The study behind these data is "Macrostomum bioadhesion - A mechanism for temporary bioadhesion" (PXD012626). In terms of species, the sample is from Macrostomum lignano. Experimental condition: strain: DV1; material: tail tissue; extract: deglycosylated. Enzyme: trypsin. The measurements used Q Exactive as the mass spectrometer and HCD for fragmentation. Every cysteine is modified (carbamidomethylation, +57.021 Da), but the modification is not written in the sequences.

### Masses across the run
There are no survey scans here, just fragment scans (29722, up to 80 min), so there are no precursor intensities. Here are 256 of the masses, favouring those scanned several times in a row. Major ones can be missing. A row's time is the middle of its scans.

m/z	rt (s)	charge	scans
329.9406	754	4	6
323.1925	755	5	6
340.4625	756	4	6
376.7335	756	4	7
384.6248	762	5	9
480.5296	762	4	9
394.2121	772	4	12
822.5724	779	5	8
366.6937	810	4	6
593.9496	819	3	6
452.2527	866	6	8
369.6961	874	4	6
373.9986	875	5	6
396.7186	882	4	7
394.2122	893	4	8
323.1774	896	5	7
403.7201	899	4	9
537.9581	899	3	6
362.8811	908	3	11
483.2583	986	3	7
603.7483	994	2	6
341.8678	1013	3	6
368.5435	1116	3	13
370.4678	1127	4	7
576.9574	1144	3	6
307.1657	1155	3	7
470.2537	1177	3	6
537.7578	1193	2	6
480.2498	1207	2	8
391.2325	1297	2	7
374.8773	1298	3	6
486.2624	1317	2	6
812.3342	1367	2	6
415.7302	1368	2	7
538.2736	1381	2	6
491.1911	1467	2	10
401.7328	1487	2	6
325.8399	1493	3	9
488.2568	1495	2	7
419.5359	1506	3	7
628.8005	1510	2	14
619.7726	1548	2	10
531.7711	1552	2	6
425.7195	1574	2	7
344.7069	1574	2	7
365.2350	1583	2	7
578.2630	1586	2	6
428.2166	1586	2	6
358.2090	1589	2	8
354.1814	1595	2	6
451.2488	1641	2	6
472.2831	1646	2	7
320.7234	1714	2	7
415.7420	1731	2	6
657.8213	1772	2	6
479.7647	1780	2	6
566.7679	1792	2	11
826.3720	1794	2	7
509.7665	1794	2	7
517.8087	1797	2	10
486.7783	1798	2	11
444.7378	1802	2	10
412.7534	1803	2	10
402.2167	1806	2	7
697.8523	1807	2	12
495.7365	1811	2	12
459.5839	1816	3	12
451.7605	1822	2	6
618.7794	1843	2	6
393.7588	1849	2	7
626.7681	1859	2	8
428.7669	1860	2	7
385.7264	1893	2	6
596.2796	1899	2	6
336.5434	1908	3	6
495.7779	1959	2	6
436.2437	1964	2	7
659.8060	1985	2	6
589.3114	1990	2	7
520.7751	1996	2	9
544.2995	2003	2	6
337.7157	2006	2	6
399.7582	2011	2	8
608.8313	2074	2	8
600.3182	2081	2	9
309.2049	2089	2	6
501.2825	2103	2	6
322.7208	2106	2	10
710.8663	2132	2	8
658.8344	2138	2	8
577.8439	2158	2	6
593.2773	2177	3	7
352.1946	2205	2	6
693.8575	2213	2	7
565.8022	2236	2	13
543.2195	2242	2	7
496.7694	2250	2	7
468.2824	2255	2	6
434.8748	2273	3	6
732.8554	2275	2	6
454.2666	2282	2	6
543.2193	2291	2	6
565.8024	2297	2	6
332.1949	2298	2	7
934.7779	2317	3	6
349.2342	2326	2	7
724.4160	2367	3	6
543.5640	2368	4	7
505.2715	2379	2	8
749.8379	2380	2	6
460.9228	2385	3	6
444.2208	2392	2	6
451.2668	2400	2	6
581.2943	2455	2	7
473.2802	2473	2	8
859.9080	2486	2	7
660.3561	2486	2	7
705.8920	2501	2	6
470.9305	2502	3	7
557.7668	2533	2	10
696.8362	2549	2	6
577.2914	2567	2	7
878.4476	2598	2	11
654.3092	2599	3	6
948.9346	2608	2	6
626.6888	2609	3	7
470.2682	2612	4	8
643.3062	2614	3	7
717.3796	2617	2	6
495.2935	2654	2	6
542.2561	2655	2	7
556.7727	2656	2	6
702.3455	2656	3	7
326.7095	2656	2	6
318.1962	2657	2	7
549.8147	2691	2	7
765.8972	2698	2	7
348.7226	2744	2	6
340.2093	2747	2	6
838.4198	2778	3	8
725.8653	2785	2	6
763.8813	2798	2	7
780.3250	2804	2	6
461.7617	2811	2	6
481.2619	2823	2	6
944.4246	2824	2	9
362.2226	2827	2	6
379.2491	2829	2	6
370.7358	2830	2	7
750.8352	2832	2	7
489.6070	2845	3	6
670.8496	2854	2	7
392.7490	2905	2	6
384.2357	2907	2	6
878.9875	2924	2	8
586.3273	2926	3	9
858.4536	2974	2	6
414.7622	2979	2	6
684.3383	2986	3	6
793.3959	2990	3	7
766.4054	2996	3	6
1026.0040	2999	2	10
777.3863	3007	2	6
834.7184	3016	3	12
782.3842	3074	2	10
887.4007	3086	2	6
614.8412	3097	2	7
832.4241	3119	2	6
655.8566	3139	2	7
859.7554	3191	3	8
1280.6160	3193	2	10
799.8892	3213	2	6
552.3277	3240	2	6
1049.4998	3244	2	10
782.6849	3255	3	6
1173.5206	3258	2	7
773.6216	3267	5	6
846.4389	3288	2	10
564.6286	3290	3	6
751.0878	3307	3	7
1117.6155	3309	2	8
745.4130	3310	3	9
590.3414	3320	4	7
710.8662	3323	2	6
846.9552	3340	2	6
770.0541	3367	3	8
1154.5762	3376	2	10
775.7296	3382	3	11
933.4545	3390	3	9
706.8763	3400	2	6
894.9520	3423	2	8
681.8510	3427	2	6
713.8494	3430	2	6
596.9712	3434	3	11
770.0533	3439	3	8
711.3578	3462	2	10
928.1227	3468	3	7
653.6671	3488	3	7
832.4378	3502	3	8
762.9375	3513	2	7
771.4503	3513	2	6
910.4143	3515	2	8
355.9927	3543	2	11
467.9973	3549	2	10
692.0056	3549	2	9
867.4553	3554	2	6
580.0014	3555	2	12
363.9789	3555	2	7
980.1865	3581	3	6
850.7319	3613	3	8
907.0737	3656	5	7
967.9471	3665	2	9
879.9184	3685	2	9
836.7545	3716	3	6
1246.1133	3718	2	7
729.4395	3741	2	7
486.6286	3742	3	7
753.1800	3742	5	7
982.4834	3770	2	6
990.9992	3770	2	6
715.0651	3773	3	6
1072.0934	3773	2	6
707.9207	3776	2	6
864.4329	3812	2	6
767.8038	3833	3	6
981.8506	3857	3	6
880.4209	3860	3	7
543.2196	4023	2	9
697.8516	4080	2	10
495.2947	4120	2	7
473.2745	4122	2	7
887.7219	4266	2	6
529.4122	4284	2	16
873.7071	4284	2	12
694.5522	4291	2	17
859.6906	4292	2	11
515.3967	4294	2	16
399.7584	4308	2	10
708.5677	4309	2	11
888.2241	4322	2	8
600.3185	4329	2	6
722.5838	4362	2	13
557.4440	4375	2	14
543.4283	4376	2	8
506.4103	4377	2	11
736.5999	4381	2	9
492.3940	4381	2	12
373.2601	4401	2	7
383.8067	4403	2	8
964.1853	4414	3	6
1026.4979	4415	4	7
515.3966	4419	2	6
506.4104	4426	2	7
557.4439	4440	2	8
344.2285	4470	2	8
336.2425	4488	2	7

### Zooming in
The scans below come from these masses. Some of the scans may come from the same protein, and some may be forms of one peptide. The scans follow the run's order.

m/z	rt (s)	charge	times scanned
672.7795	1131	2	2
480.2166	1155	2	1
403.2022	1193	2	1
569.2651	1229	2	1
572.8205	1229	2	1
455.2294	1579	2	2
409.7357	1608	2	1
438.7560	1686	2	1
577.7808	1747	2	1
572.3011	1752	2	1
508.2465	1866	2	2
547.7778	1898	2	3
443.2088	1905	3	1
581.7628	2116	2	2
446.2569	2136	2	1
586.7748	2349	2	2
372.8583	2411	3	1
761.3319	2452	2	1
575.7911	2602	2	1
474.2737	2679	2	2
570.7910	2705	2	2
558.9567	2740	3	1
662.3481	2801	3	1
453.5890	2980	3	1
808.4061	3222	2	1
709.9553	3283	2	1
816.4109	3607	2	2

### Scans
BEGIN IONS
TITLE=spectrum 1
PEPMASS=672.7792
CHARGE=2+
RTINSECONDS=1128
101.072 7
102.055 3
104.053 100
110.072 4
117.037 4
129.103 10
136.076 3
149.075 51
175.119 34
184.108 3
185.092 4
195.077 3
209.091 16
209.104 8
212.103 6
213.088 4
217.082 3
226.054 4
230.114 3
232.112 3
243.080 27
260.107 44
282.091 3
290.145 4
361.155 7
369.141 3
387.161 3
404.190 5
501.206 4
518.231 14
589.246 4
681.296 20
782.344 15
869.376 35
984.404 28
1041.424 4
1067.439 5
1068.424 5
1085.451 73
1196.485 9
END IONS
Labelled peaks:
175.119,y1 +R
290.145,y2 +D
404.190,y3 +N
518.231,y4 +N
681.296,y5 +Y
782.344,y6 +T
869.376,y7 +S
984.404,y8 +D
1085.451,y9 +T
260.107,b2 +MQ
361.155,b3 +T
387.161,y3-NH3
501.206,y4-NH3
1067.439,y9-H2O
1068.424,y9-NH3
1196.485,y10-NH3
243.080,b2-NH3
232.112,a2
212.103,internal-QT-H2O
217.082,internal-TD
230.114,internal-QT
101.072,Imm-Q
104.053,Imm-M
136.076,Imm-Y
First choice: MQTDSTYNNDR, probability 99%
Source protein: Vitellogenin domain-containing protein (BOX15_Mlig024341g3, A0A267GF58)

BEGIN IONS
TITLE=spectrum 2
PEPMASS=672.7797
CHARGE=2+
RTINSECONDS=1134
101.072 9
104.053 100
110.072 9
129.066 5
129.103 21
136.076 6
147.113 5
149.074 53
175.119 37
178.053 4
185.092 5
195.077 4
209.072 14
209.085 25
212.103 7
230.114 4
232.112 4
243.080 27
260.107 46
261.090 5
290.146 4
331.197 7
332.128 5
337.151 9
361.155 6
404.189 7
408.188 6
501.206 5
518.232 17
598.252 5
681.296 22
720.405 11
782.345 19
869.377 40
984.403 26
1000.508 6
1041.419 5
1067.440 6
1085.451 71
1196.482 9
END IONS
Same precursor as scan 1 and at about the same time. Recurring here: that scan's y2, y3, y4, y5, y6, y7, y8 and y9.
Labelled peaks:
175.119,y1 +R
290.146,y2 +D
404.189,y3 +N
518.232,y4 +N
681.296,y5 +Y
782.345,y6 +T
869.377,y7 +S
984.403,y8 +D
1085.451,y9 +T
260.107,b2 +MQ
361.155,b3 +T
501.206,y4-NH3
1067.440,y9-H2O
1196.482,y10-NH3
598.252,y10-H2O(2+)
243.080,b2-NH3
232.112,a2
212.103,internal-QT-H2O
230.114,internal-QT
101.072,Imm-Q
104.053,Imm-M
136.076,Imm-Y
First choice: MQTDSTYNNDR, probability 99%
Source protein: Vitellogenin domain-containing protein (BOX15_Mlig024341g3, A0A267GF58)

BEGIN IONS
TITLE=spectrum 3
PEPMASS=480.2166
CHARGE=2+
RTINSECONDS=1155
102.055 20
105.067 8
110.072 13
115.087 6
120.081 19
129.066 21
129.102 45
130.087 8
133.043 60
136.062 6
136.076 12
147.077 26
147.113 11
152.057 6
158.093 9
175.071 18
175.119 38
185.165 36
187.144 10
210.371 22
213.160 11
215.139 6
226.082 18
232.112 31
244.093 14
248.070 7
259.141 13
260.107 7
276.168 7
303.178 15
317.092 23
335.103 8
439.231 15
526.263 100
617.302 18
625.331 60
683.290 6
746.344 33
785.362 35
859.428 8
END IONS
Labelled peaks:
175.119,y1 +R
276.168,y2 +T
439.231,y3 +Y
526.263,y4 +S
625.331,y5 +V
785.362,y6 +C
175.071,b2 +SS
335.103,b3 +C
158.093,y1-NH3
259.141,y2-NH3
317.092,b3-H2O
147.077,a2
232.112,internal-CV-CO
248.070,internal-SC
260.107,internal-CV
133.043,Imm-C(cam)
136.076,Imm-Y
First choice: SSCVSYTR, probability 99%
Source protein: Vitellogenin domain-containing protein (BOX15_Mlig024341g3, A0A267GF58)
Probably mixed in: VLENAEGAR/2 at m/z 479.75, with b2 213.160, y3 303.178, y6 617.302, y7 746.344, y8 859.428

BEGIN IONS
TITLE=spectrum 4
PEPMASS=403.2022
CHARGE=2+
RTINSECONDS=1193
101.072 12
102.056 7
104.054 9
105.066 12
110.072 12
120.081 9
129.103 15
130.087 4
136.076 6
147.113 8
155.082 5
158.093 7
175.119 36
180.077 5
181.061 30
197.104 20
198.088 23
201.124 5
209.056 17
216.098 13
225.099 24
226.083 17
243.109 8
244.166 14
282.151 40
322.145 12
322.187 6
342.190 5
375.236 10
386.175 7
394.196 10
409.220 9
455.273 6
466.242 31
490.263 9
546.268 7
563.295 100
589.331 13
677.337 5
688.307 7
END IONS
Labelled peaks:
175.119,y1 +R
322.187,y2 +F
409.220,y3 +S
466.242,y4 +G
563.295,y5 +P
282.151,y5(2+)
677.337,y6 +N
243.109,b2 +QN
158.093,y1-NH3
546.268,y5-NH3
225.099,b2-H2O
226.083,b2-NH3
101.072,a1
394.196,precursor-H2O(2+)
155.082,internal-PG
120.081,Imm-F
First choice: QNPGSFR, probability 99%
Source protein: Vitellogenin domain-containing protein (BOX15_Mlig024341g3, A0A267GF58)

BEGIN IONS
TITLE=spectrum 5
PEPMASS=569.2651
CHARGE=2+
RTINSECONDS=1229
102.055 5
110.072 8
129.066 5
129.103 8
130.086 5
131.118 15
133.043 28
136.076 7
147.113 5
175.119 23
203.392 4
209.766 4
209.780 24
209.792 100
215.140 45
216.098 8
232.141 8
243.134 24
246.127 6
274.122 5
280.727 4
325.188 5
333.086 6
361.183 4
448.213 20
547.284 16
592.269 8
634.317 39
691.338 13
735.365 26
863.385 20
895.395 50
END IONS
Labelled peaks:
175.119,y1 +R
361.183,y3 +GE
448.213,y4 +S
547.284,y5 +V
634.317,y6 +S
735.365,y7 +T
895.395,y8 +C
243.134,b2 +LE
215.140,a2
102.055,Imm-E
133.043,Imm-C(cam)
First choice: LECTSVSGER, probability 99%
Source protein: Vitellogenin domain-containing protein (BOX15_Mlig024341g3, A0A267GF58)

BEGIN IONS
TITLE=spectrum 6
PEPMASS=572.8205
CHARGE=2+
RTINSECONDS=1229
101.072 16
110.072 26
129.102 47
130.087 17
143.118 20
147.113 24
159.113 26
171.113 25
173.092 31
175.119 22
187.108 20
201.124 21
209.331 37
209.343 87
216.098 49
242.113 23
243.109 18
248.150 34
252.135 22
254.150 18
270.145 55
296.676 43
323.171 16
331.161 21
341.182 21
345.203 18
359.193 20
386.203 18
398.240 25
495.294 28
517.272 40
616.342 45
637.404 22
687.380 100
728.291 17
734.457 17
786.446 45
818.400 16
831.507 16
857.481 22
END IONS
Labelled peaks:
147.113,y1 +K
517.272,y4 +NQQ
616.342,y5 +V
687.380,y6 +A
786.446,y7 +V
857.481,y8 +A
187.108,b2 +VS
359.193,b4 +TA
129.102,y1-H2O
130.087,y1-NH3
386.203,y3-NH3
270.145,b3-H2O
341.182,b4-H2O
159.113,a2
101.072,Imm-Q
First choice: VSTAVAVNQQK, probability 99%
Source protein: Vitellogenin domain-containing protein (BOX15_Mlig024341g3, A0A267GF58)

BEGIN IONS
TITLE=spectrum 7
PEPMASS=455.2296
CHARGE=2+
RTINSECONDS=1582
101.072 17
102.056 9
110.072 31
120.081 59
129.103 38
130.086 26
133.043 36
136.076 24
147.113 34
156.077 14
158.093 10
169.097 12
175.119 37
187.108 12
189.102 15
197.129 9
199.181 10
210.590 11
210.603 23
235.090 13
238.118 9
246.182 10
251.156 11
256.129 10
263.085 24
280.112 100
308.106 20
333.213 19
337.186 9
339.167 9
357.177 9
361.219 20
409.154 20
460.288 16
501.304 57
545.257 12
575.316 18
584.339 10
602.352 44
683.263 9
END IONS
Labelled peaks:
147.113,y1 +K
246.182,y2 +V
333.213,y3 +S
501.304,y5 +PA
251.156,y5(2+)
602.352,y6 +T
308.106,b2 +CF
409.154,b3 +T
129.103,y1-H2O
130.086,y1-NH3
584.339,y6-H2O
133.043,a1
280.112,a2
169.097,internal-PA
187.108,internal-SV
238.118,internal-PAS-H2O
256.129,internal-PAS
357.177,internal-TPAS
120.081,Imm-F
First choice: CFTPASVK, probability 99%
Source protein: Vitellogenin domain-containing protein (BOX15_Mlig024341g3, A0A267GF58)

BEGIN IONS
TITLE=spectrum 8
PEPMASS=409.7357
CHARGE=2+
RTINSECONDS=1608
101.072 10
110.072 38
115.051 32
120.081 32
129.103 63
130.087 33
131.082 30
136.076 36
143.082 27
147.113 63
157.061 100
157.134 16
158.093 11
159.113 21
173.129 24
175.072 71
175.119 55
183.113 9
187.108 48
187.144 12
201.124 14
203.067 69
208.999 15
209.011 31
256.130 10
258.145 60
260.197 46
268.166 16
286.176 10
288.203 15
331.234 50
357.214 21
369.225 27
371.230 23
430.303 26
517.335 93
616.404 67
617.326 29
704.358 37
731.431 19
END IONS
Labelled peaks:
147.113,y1 +K
260.197,y2 +L
331.234,y3 +A
430.303,y4 +V
517.335,y5 +S
616.404,y6 +V
731.431,y7 +D
203.067,b2 +SD
129.103,y1-H2O
130.087,y1-NH3
357.214,y7-H2O(2+)
175.072,a2
258.145,internal-SVA
268.166,internal-VSV-H2O
286.176,internal-VSV
371.230,internal-SVAL
First choice: SDVSVALK, probability 99%
Source protein: Vitellogenin domain-containing protein (BOX15_Mlig024341g3, A0A267GF58)

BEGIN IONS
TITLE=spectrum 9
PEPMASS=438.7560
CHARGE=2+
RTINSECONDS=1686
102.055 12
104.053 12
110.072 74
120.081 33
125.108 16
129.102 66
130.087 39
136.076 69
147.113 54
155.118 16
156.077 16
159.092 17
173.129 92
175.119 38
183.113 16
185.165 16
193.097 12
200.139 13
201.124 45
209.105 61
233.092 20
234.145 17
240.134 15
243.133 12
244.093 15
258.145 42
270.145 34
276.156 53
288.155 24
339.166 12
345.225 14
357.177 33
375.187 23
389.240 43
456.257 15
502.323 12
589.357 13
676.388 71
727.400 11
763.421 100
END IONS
Labelled peaks:
147.113,y1 +K
276.156,y2 +E
389.240,y3 +I
502.323,y4 +L
589.357,y5 +S
676.388,y6 +S
763.421,y7 +S
201.124,b2 +LS
288.155,b3 +S
375.187,b4 +S
129.102,y1-H2O
130.087,y1-NH3
258.145,y2-H2O
183.113,b2-H2O
270.145,b3-H2O
357.177,b4-H2O
173.129,a2
243.133,internal-IE
102.055,Imm-E
First choice: LSSSLIEK, probability 99%
Source protein: Vitellogenin domain-containing protein (BOX15_Mlig024341g3, A0A267GF58)

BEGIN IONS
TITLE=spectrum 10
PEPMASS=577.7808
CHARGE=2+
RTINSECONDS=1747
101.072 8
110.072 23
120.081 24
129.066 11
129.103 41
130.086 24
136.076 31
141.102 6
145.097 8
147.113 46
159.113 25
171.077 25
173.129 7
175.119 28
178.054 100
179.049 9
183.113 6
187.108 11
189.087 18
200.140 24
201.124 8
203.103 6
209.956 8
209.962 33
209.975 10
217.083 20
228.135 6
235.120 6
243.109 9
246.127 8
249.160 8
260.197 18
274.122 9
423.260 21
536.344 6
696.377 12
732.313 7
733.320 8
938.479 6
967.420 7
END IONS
Labelled peaks:
147.113,y1 +K
260.197,y2 +L
423.260,y3 +Y
536.344,y4 +I
696.377,y5 +C
938.479,y7 +NQ
217.083,b2 +TD
129.103,y1-H2O
130.086,y1-NH3
189.087,a2
101.072,Imm-Q
136.076,Imm-Y
First choice: TDNQCIYLK, probability 99%
Source protein: Vitellogenin domain-containing protein (BOX15_Mlig024341g3, A0A267GF58)

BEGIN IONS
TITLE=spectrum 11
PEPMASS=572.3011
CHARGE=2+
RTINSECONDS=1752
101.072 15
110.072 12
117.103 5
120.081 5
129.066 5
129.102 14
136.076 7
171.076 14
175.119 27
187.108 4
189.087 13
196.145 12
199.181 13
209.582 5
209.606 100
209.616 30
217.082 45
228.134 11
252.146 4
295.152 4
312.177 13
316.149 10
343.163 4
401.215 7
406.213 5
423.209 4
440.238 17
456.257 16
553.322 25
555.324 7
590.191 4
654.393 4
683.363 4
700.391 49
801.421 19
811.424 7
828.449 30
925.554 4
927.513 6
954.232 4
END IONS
Labelled peaks:
175.119,y1 +R
312.177,y2 +H
440.238,y3 +Q
553.322,y4 +L
700.391,y5 +F
828.449,y6 +Q
927.513,y7 +V
217.082,b2 +TD
316.149,b3 +V
295.152,y2-NH3
423.209,y3-NH3
683.363,y5-NH3
811.424,y6-NH3
406.213,y6-NH3(2+)
189.087,a2
228.134,internal-VQ
343.163,internal-DVQ
101.072,Imm-Q
110.072,Imm-H
120.081,Imm-F
First choice: TDVQFLQHR, probability 99%
Source protein: Vitellogenin domain-containing protein (BOX15_Mlig024341g3, A0A267GF58)

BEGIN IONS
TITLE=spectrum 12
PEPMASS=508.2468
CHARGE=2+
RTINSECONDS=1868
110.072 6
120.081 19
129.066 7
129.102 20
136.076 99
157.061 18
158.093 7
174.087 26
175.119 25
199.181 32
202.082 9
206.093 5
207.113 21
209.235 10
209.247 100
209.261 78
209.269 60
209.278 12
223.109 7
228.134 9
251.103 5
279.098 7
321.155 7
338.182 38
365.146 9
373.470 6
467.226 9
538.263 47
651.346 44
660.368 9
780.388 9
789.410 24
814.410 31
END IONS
Labelled peaks:
175.119,y1 +R
338.182,y2 +Y
467.226,y3 +E
538.263,y4 +A
651.346,y5 +L
814.410,y6 +Y
202.082,b2 +NS
365.146,b3 +Y
158.093,y1-NH3
321.155,y2-NH3
174.087,a2
223.109,internal-SY-CO
251.103,internal-SY
136.076,Imm-Y
First choice: NSYLAEYR, probability 99%
Source protein: Vitellogenin domain-containing protein (BOX15_Mlig024341g3, A0A267GF58)

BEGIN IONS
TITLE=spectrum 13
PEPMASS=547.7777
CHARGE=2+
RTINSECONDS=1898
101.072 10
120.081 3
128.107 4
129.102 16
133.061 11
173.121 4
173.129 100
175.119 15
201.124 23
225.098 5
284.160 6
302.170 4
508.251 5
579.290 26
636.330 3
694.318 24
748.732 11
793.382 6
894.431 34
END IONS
Labelled peaks:
175.119,y1 +R
508.251,y4 +GFE
579.290,y5 +A
694.318,y6 +D
793.382,y7 +V
894.431,y8 +T
201.124,b2 +TV
302.170,b3 +T
284.160,b3-H2O
173.129,a2
120.081,Imm-F
First choice: TVTVDAGFER, probability 99%
Source protein: Vitellogenin domain-containing protein (BOX15_Mlig024341g3, A0A267GF58)

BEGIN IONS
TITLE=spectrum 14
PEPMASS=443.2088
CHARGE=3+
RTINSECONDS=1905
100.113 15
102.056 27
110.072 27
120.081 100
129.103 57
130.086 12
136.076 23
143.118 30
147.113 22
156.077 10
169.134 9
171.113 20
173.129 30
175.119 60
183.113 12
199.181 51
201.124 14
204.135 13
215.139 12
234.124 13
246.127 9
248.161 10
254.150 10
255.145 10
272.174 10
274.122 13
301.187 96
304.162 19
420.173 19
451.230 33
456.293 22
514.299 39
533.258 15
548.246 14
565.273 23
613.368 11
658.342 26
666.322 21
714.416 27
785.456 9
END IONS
Labelled peaks:
175.119,y1 +R
304.162,y2 +E
451.230,y3 +F
565.273,y4 +N
666.322,y5 +T
420.173,b3 +KMC
533.258,b4 +L
548.246,y4-NH3
102.056,Imm-E
120.081,Imm-F
First choice: KMCLETNFER, probability 99%
Source protein: Vitellogenin domain-containing protein (BOX15_Mlig024341g3, A0A267GF58)

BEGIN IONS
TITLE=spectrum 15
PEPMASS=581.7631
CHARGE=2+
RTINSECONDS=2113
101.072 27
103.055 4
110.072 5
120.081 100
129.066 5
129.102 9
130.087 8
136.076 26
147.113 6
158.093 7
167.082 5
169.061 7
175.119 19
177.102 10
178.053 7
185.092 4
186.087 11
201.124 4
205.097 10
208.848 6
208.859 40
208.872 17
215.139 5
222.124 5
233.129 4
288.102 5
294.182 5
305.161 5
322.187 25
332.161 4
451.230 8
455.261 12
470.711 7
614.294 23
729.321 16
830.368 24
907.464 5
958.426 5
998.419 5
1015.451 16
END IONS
Labelled peaks:
175.119,y1 +R
322.187,y2 +F
451.230,y3 +E
614.294,y4 +Y
729.321,y5 +D
830.368,y6 +T
958.426,y7 +Q
1015.451,y8 +G
205.097,b2 +FG
158.093,y1-NH3
470.711,y7-H2O(2+)
998.419,y8-NH3
177.102,a2
305.161,a3
186.087,internal-GQ
101.072,Imm-Q
120.081,Imm-F
136.076,Imm-Y
First choice: FGQTDYEFR, probability 99%
Source protein: Vitellogenin domain-containing protein (BOX15_Mlig024341g3, A0A267GF58)

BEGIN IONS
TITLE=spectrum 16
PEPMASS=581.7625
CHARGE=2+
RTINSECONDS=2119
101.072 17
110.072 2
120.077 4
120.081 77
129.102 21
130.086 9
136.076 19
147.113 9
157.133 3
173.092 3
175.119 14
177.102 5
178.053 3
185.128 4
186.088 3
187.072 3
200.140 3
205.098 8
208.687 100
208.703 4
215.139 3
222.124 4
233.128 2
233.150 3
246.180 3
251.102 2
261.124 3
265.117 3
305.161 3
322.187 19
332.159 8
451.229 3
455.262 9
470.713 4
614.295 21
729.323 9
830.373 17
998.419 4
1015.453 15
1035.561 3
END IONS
Same precursor as scan 15 and at about the same time. Recurring here: scan 15's b2, y1, y2, y3, y4, y5, y6 and y8.
Labelled peaks:
175.119,y1 +R
322.187,y2 +F
451.229,y3 +E
614.295,y4 +Y
729.323,y5 +D
830.373,y6 +T
1015.453,y8 +GQ
205.098,b2 +FG
470.713,y7-H2O(2+)
998.419,y8-NH3
177.102,a2
305.161,a3
186.088,internal-GQ
101.072,Imm-Q
120.081,Imm-F
136.076,Imm-Y
First choice: FGQTDYEFR, probability 99%
Source protein: Vitellogenin domain-containing protein (BOX15_Mlig024341g3, A0A267GF58)

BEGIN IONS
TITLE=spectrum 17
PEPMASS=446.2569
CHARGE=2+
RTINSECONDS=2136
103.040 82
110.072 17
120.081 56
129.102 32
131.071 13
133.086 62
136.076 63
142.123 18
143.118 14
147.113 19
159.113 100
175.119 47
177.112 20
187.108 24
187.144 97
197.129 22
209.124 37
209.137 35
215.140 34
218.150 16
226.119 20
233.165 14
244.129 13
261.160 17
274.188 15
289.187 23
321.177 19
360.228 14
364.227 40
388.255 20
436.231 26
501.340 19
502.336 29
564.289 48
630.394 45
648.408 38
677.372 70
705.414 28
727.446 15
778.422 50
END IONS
Labelled peaks:
175.119,y1 +R
436.231,y3 +FN
564.289,y4 +Q
677.372,y5 +I
778.422,y6 +T
215.140,b2 +IT
197.129,b2-H2O
187.144,a2
120.081,Imm-F
First choice: ITIQFNR, probability 99%
Source protein: Vitellogenin domain-containing protein (BOX15_Mlig024341g3, A0A267GF58)

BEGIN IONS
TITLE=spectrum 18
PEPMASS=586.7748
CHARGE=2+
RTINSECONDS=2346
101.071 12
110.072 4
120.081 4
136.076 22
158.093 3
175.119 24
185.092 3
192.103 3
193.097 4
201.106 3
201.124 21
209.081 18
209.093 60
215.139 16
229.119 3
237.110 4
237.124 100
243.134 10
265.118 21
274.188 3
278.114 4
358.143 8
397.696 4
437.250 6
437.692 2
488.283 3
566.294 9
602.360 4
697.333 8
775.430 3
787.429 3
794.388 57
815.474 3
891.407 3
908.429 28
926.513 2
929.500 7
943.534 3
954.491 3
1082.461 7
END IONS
Labelled peaks:
175.119,y1 +R
274.188,y2 +V
437.250,y3 +Y
566.294,y4 +E
697.333,y5 +M
794.388,y6 +P
397.696,y6(2+)
908.429,y7 +N
265.118,b2 +TY
158.093,y1-NH3
891.407,y7-NH3
237.124,a2
278.114,internal-YN
358.143,internal-PME
136.076,Imm-Y
First choice: TYNPMEYVR, probability 99%
Source protein: Vitellogenin domain-containing protein (BOX15_Mlig024341g3, A0A267GF58)

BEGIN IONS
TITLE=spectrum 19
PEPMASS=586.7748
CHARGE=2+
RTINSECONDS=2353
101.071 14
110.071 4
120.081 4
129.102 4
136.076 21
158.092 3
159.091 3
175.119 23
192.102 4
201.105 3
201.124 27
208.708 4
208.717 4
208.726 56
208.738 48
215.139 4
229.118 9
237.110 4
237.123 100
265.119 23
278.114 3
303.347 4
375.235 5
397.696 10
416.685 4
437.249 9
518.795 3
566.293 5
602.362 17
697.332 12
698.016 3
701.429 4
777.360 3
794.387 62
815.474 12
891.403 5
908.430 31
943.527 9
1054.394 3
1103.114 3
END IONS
The same precursor as scan 18 and at about the same time. Recurring here: that scan's b2, y1, y3, y4, y5, y6, y6(2+) and y7.
Labelled peaks:
175.119,y1 +R
437.249,y3 +YV
566.293,y4 +E
697.332,y5 +M
794.387,y6 +P
397.696,y6(2+)
908.430,y7 +N
265.119,b2 +TY
158.092,y1-NH3
777.360,y6-NH3
891.403,y7-NH3
237.123,a2
278.114,internal-YN
136.076,Imm-Y
First choice: TYNPMEYVR, probability 99%
Source protein: Vitellogenin domain-containing protein (BOX15_Mlig024341g3, A0A267GF58)

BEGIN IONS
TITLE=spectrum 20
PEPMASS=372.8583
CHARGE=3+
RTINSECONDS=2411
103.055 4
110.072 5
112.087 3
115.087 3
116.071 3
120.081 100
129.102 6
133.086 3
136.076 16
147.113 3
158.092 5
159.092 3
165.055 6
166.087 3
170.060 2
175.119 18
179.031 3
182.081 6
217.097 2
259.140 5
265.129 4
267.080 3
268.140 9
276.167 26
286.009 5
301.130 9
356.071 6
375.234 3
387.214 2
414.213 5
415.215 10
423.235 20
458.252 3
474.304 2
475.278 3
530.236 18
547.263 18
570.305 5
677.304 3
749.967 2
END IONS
Labelled peaks:
175.119,y1 +R
276.167,y2 +T
423.235,y3 +F
570.305,y4 +F
547.263,b4
158.092,y1-NH3
259.140,y2-NH3
268.140,b2-NH3
530.236,b4-NH3
265.129,b4-H2O(2+)
677.304,b5-NH3
112.087,Imm-R-NH3
120.081,Imm-F
First choice: QRFDFFTR, probability 99%
Source protein: Vitellogenin domain-containing protein (BOX15_Mlig024341g3, A0A267GF58)

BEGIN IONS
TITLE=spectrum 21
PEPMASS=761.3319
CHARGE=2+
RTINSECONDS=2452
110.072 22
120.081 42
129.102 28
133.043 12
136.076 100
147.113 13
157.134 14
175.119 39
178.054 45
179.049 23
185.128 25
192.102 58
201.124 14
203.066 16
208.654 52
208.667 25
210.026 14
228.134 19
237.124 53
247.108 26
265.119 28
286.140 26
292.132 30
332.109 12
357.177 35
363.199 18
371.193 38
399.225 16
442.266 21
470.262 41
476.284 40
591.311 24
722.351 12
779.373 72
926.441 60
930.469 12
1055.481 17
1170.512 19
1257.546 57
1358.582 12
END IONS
Labelled peaks:
175.119,y1 +R
363.199,y3 +ST
476.284,y4 +I
591.311,y5 +D
722.351,y6 +M
779.373,y7 +G
926.441,y8 +F
1055.481,y9 +E
1170.512,y10 +D
1257.546,y11 +S
1358.582,y12 +T
265.119,b2 +YT
247.108,b2-H2O
237.124,a2
201.124,internal-IS
203.066,internal-SD
332.109,internal-SDE
120.081,Imm-F
136.076,Imm-Y
First choice: YTSDEFGMDISTR, probability 99%
Source protein: Vitellogenin domain-containing protein (BOX15_Mlig024341g3, A0A267GF58)

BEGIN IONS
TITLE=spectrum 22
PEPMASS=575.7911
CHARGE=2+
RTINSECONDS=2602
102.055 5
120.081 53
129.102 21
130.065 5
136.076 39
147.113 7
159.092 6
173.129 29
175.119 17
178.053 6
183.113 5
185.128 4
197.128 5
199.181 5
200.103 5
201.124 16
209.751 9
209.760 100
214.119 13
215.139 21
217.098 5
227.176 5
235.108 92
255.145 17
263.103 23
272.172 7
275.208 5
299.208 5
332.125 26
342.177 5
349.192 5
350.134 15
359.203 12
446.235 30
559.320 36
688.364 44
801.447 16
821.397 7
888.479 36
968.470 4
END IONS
Labelled peaks:
175.119,y1 +R
272.172,y2 +P
359.203,y3 +S
446.235,y4 +S
559.320,y5 +I
688.364,y6 +E
801.447,y7 +L
888.479,y8 +S
263.103,b2 +DF
350.134,b3 +S
255.145,y2-NH3
342.177,y3-NH3
332.125,b3-H2O
235.108,a2
173.129,internal-SL-CO
183.113,internal-SL-H2O
201.124,internal-SL
102.055,Imm-E
120.081,Imm-F
First choice: DFSLEISSPR, probability 99%
Source protein: Vitellogenin domain-containing protein (BOX15_Mlig024341g3, A0A267GF58)

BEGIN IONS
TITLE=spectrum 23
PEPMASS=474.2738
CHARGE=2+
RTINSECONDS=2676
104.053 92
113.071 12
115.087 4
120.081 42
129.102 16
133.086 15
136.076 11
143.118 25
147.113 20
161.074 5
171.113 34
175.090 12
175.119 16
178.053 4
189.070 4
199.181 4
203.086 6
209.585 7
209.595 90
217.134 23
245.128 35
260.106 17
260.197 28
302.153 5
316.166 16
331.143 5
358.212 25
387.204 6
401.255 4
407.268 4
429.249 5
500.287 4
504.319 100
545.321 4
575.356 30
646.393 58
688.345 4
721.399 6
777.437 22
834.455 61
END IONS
Labelled peaks:
147.113,y1 +K
260.197,y2 +L
407.268,y3 +F
504.319,y4 +P
575.356,y5 +A
646.393,y6 +A
777.437,y7 +M
834.455,y8 +G
171.113,b2 +LG
302.153,b3 +M
688.345,b7
129.102,y1-H2O
143.118,a2
161.074,internal-GM-CO
175.090,internal-MA-CO
189.070,internal-GM
203.086,internal-MA
217.134,internal-PF-CO
245.128,internal-PF
260.106,internal-GMA
316.166,internal-APF
331.143,internal-GMAA
358.212,internal-PFL
387.204,internal-AAPF
429.249,internal-APFL
104.053,Imm-M
120.081,Imm-F
First choice: LGMAAPFLK, probability 99%
Source protein: Vitellogenin domain-containing protein (BOX15_Mlig024341g3, A0A267GF58)

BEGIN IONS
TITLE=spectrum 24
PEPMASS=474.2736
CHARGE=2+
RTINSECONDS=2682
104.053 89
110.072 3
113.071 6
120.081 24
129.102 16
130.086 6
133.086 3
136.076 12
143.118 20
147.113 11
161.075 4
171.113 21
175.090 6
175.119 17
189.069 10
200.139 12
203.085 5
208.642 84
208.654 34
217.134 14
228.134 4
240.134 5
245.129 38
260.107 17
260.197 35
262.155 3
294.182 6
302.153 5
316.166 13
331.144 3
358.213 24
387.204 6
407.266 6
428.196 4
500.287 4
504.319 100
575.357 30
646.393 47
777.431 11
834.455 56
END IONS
The same precursor as scan 23 and at about the same time. Recurring here: that scan's y1, y2, y3, y4, y5, y6, y7 and y8.
Labelled peaks:
147.113,y1 +K
260.197,y2 +L
407.266,y3 +F
504.319,y4 +P
575.357,y5 +A
646.393,y6 +A
777.431,y7 +M
834.455,y8 +G
171.113,b2 +LG
302.153,b3 +M
129.102,y1-H2O
130.086,y1-NH3
143.118,a2
161.075,internal-GM-CO
175.090,internal-MA-CO
189.069,internal-GM
203.085,internal-MA
217.134,internal-PF-CO
240.134,internal-AAP
245.129,internal-PF
260.107,internal-GMA
316.166,internal-APF
331.144,internal-GMAA
358.213,internal-PFL
387.204,internal-AAPF
104.053,Imm-M
120.081,Imm-F
First choice: LGMAAPFLK, probability 99%
Source protein: Vitellogenin domain-containing protein (BOX15_Mlig024341g3, A0A267GF58)

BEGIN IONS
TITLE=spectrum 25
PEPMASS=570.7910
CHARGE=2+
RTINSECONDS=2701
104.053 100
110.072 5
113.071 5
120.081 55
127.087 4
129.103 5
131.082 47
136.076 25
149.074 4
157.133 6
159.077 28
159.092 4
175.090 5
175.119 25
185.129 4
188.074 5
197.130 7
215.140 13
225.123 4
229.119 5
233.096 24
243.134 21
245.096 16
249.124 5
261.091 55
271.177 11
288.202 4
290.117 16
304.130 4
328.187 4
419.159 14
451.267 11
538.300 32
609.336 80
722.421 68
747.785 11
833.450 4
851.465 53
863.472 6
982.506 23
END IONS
Labelled peaks:
175.119,y1 +R
288.202,y2 +L
451.267,y3 +Y
538.300,y4 +S
609.336,y5 +A
722.421,y6 +I
851.465,y7 +E
982.506,y8 +M
159.077,b2 +SA
290.117,b3 +M
419.159,b4 +E
271.177,y2-NH3
833.450,y7-H2O
131.082,a2
157.133,internal-IA-CO
185.129,internal-IA
215.140,internal-EI-CO
225.123,internal-EI-H2O
233.096,internal-ME-CO
243.134,internal-EI
261.091,internal-ME
104.053,Imm-M
136.076,Imm-Y
First choice: SAMEIASYLR, probability 99%
Source protein: Vitellogenin domain-containing protein (BOX15_Mlig024341g3, A0A267GF58)

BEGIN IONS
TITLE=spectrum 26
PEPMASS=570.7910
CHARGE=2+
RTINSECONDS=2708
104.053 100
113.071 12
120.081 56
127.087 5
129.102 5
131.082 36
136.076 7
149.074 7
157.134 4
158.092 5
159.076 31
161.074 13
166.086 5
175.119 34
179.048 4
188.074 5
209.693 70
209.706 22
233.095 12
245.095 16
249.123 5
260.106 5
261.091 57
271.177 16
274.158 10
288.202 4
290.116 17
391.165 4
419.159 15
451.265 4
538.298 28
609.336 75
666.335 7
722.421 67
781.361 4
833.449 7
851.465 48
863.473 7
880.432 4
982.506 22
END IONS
Same precursor as scan 25 and at about the same time. The peaks in common include scan 25's y1, y2, y3, y4, y5, y6, y7 and y8.
Labelled peaks:
175.119,y1 +R
288.202,y2 +L
451.265,y3 +Y
538.298,y4 +S
609.336,y5 +A
722.421,y6 +I
851.465,y7 +E
982.506,y8 +M
159.076,b2 +SA
290.116,b3 +M
419.159,b4 +E
158.092,y1-NH3
271.177,y2-NH3
833.449,y7-H2O
131.082,a2
391.165,a4
233.095,internal-ME-CO
261.091,internal-ME
104.053,Imm-M
136.076,Imm-Y
First choice: SAMEIASYLR, probability 99%
Source protein: Vitellogenin domain-containing protein (BOX15_Mlig024341g3, A0A267GF58)

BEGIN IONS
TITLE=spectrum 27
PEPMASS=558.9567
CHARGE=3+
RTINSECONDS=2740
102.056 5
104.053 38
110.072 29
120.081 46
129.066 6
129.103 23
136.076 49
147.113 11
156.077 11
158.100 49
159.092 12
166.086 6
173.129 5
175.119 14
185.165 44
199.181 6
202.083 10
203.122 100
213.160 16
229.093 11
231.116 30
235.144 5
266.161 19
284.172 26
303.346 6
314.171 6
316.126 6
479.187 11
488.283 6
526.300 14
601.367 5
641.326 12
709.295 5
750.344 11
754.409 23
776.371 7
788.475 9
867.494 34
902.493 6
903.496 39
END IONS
Labelled peaks:
147.113,y1 +K
284.172,y2 +H
526.300,y4 +LE
641.326,y5 +D
754.409,y6 +L
867.494,y7 +L
231.116,b2 +MV
709.295,b6
129.103,y1-H2O
266.161,y2-H2O
203.122,a2
185.165,internal-VL-CO
202.083,internal-SN
213.160,internal-VL
229.093,internal-NN
316.126,internal-SNN
479.187,internal-YSNN
102.056,Imm-E
104.053,Imm-M
110.072,Imm-H
136.076,Imm-Y
First choice: MVYSNNVLLDLEHK, probability 99%
Source protein: Vitellogenin domain-containing protein (BOX15_Mlig024341g3, A0A267GF58)

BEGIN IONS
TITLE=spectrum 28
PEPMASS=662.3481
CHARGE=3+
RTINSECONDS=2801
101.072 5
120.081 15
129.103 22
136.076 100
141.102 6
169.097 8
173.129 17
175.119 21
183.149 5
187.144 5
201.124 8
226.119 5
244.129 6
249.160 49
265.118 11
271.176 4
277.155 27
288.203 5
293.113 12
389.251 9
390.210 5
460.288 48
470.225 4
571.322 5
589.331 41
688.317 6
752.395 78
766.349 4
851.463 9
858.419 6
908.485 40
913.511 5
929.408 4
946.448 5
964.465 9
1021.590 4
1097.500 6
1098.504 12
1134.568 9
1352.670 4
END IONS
Labelled peaks:
175.119,y1 +R
288.203,y2 +L
389.251,y3 +T
460.288,y4 +A
589.331,y5 +E
752.395,y6 +Y
851.463,y7 +V
908.485,y8 +G
1352.670,y12
277.155,b2 +LY
964.465,b8
1134.568,b10 +LG
271.176,y2-NH3
571.322,y5-H2O
946.448,b8-H2O
249.160,a2
244.129,internal-DK
265.118,internal-YE-CO
293.113,internal-YE
136.076,Imm-Y
First choice: LYIDKN(+0.98)DTLGVYEATLR, probability 95%
Source protein: Vitellogenin domain-containing protein (BOX15_Mlig024341g3, A0A267GF58)

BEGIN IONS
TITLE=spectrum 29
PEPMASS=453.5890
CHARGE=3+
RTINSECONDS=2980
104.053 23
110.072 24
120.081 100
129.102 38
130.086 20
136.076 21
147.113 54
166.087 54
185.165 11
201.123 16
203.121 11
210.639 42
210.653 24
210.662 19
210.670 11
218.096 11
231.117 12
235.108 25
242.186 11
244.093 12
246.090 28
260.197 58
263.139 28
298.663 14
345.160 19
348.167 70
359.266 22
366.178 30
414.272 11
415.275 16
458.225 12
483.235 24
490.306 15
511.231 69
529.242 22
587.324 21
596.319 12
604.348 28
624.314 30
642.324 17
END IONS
Labelled peaks:
147.113,y1 +K
260.197,y2 +L
359.266,y3 +V
490.306,y4 +M
604.348,y5 +N
366.178,b3 +EVH
529.242,b4 +Y
642.324,b5 +L
129.102,y1-H2O
130.086,y1-NH3
242.186,y2-H2O
587.324,y5-NH3
348.167,b3-H2O
511.231,b4-H2O
624.314,b5-H2O
201.123,a2
203.121,internal-MV-CO
218.096,internal-NM-CO
231.117,internal-MV
246.090,internal-NM
345.160,internal-NMV
104.053,Imm-M
110.072,Imm-H
136.076,Imm-Y
First choice: EVHYLLNMVLK, probability 99%
Source protein: Vitellogenin domain-containing protein (BOX15_Mlig024341g3, A0A267GF58)

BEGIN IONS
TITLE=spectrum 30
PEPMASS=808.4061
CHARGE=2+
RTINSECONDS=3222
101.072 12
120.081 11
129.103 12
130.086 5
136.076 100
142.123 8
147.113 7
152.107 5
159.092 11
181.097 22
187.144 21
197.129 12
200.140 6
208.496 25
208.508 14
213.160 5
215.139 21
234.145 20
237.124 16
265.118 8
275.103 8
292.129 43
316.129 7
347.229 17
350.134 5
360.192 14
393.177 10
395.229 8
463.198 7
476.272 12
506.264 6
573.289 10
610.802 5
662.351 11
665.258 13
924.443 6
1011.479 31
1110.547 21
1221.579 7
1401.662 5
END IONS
Labelled peaks:
147.113,y1 +K
234.145,y2 +S
347.229,y3 +I
476.272,y4 +E
662.351,y5 +W
924.443,y7 +DF
1011.479,y8 +S
1110.547,y9 +V
1401.662,y11 +YQ
215.139,b2 +LT
506.264,b4 +YQ
129.103,y1-H2O
130.086,y1-NH3
1221.579,y10-NH3
610.802,y10-H2O(2+)
197.129,b2-H2O
360.192,b3-H2O
187.144,a2
237.124,internal-TY-CO
265.118,internal-TY
292.129,internal-YQ
316.129,internal-WE
350.134,internal-SDF
393.177,internal-TYQ
463.198,internal-FWE
101.072,Imm-Q
120.081,Imm-F
136.076,Imm-Y
159.092,Imm-W
First choice: LTYQVSDFWEISK, probability 99%
Source protein: Vitellogenin domain-containing protein (BOX15_Mlig024341g3, A0A267GF58)

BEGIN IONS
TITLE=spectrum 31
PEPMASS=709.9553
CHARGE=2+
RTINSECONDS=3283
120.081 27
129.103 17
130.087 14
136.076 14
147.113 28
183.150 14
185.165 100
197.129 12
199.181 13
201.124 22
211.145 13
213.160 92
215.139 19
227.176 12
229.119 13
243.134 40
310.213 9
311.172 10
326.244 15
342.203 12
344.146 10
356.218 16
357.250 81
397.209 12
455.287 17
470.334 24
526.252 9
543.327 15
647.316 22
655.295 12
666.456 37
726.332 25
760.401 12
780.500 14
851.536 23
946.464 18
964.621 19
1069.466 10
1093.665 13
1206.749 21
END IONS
Labelled peaks:
147.113,y1 +K
357.250,y3 +PI
470.334,y4 +L
666.456,y6 +PV
780.500,y7 +N
851.536,y8 +A
964.621,y9 +L
1093.665,y10 +E
1206.749,y11 +L
213.160,b2 +IV
326.244,b3 +L
455.287,b4 +E
129.103,y1-H2O
130.087,y1-NH3
185.165,a2
183.150,internal-LP-CO
197.129,internal-PV
211.145,internal-LP
215.139,internal-LE-CO
243.134,internal-LE
310.213,internal-PVL
311.172,internal-NPV
342.203,internal-VLE
356.218,internal-LEL
First choice: IVLELANPVLPIK, probability 99%
Source protein: Vitellogenin domain-containing protein (BOX15_Mlig024341g3, A0A267GF58)

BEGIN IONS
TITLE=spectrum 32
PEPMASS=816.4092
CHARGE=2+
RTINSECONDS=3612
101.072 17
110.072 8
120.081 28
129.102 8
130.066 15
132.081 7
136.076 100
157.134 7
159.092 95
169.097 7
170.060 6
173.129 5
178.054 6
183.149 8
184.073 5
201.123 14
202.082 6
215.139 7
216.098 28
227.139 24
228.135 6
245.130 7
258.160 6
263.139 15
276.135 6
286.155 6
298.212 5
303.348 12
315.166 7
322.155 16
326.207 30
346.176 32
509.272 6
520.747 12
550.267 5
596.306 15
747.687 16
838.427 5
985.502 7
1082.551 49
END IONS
Labelled peaks:
509.272,y4
596.306,y5 +S
838.427,y7 +EI
985.502,y8 +F
1082.551,y9 +P
201.123,b2 +LS
550.267,b4 +YW
129.102,y1-H2O
346.176,b3-H2O
173.129,a2
216.098,internal-SQ
245.130,internal-PF
276.135,internal-QF
101.072,Imm-Q
120.081,Imm-F
136.076,Imm-Y
159.092,Imm-W
First choice: LSYWPFEISSQFK, probability 99%
Source protein: Vitellogenin domain-containing protein (BOX15_Mlig024341g3, A0A267GF58)

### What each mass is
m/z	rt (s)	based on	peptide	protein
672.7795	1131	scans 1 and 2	MQTDSTYNNDR	Vitellogenin domain-containing protein (A0A267GF58)
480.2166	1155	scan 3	SSCVSYTR	Vitellogenin domain-containing protein (A0A267GF58)
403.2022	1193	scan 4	QNPGSFR	Vitellogenin domain-containing protein (A0A267GF58)
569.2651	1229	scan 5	LECTSVSGER	Vitellogenin domain-containing protein (A0A267GF58)
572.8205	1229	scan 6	VSTAVAVNQQK	Vitellogenin domain-containing protein (A0A267GF58)
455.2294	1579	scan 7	CFTPASVK	Vitellogenin domain-containing protein (A0A267GF58)
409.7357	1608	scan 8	SDVSVALK	Vitellogenin domain-containing protein (A0A267GF58)
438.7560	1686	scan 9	LSSSLIEK	Vitellogenin domain-containing protein (A0A267GF58)
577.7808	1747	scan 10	TDNQCIYLK	Vitellogenin domain-containing protein (A0A267GF58)
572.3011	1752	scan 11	TDVQFLQHR	Vitellogenin domain-containing protein (A0A267GF58)
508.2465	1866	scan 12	NSYLAEYR	Vitellogenin domain-containing protein (A0A267GF58)
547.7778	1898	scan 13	TVTVDAGFER	Vitellogenin domain-containing protein (A0A267GF58)
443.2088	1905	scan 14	KMCLETNFER	Vitellogenin domain-containing protein (A0A267GF58)
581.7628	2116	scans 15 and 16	FGQTDYEFR	Vitellogenin domain-containing protein (A0A267GF58)
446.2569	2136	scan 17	ITIQFNR	Vitellogenin domain-containing protein (A0A267GF58)
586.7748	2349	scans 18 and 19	TYNPMEYVR	Vitellogenin domain-containing protein (A0A267GF58)
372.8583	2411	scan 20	QRFDFFTR	Vitellogenin domain-containing protein (A0A267GF58)
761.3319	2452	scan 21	YTSDEFGMDISTR	Vitellogenin domain-containing protein (A0A267GF58)
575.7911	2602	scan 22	DFSLEISSPR	Vitellogenin domain-containing protein (A0A267GF58)
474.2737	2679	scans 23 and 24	LGMAAPFLK	Vitellogenin domain-containing protein (A0A267GF58)
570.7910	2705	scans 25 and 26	SAMEIASYLR	Vitellogenin domain-containing protein (A0A267GF58)
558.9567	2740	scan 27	MVYSNNVLLDLEHK	Vitellogenin domain-containing protein (A0A267GF58)
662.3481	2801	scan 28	LYIDKN(+0.98)DTLGVYEATLR	Vitellogenin domain-containing protein (A0A267GF58)
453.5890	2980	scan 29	EVHYLLNMVLK	Vitellogenin domain-containing protein (A0A267GF58)
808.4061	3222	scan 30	LTYQVSDFWEISK	Vitellogenin domain-containing protein (A0A267GF58)
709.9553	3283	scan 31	IVLELANPVLPIK	Vitellogenin domain-containing protein (A0A267GF58)
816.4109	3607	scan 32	LSYWPFEISSQFK	Vitellogenin domain-containing protein (A0A267GF58)

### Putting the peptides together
- Scans 1, 2, 3, 4, 5, 6, 7, 8, 9, 10, 11, 12, 13, 14, 15, 16, 17, 18, 19, 20, 21, 22, 23, 24, 25, 26, 27, 28, 29, 30, 31 and 32: 27 peptides of Vitellogenin domain-containing protein (BOX15_Mlig024341g3, A0A267GF58). These scans cover residues 816-823, 897-907, 935-944, 993-1001, 1022-1029, 1034-1076, 1115-1127, 1139-1155, 1246-1255, 1404-1412, 1453-1466, 1515-1525, 1573-1582, 1985-1997, 2099-2109, 2316-2323, 2343-2355, 2555-2575, 2664-2671, 2685-2694, 2785-2791 and 2806-2814 of its 3662 residues.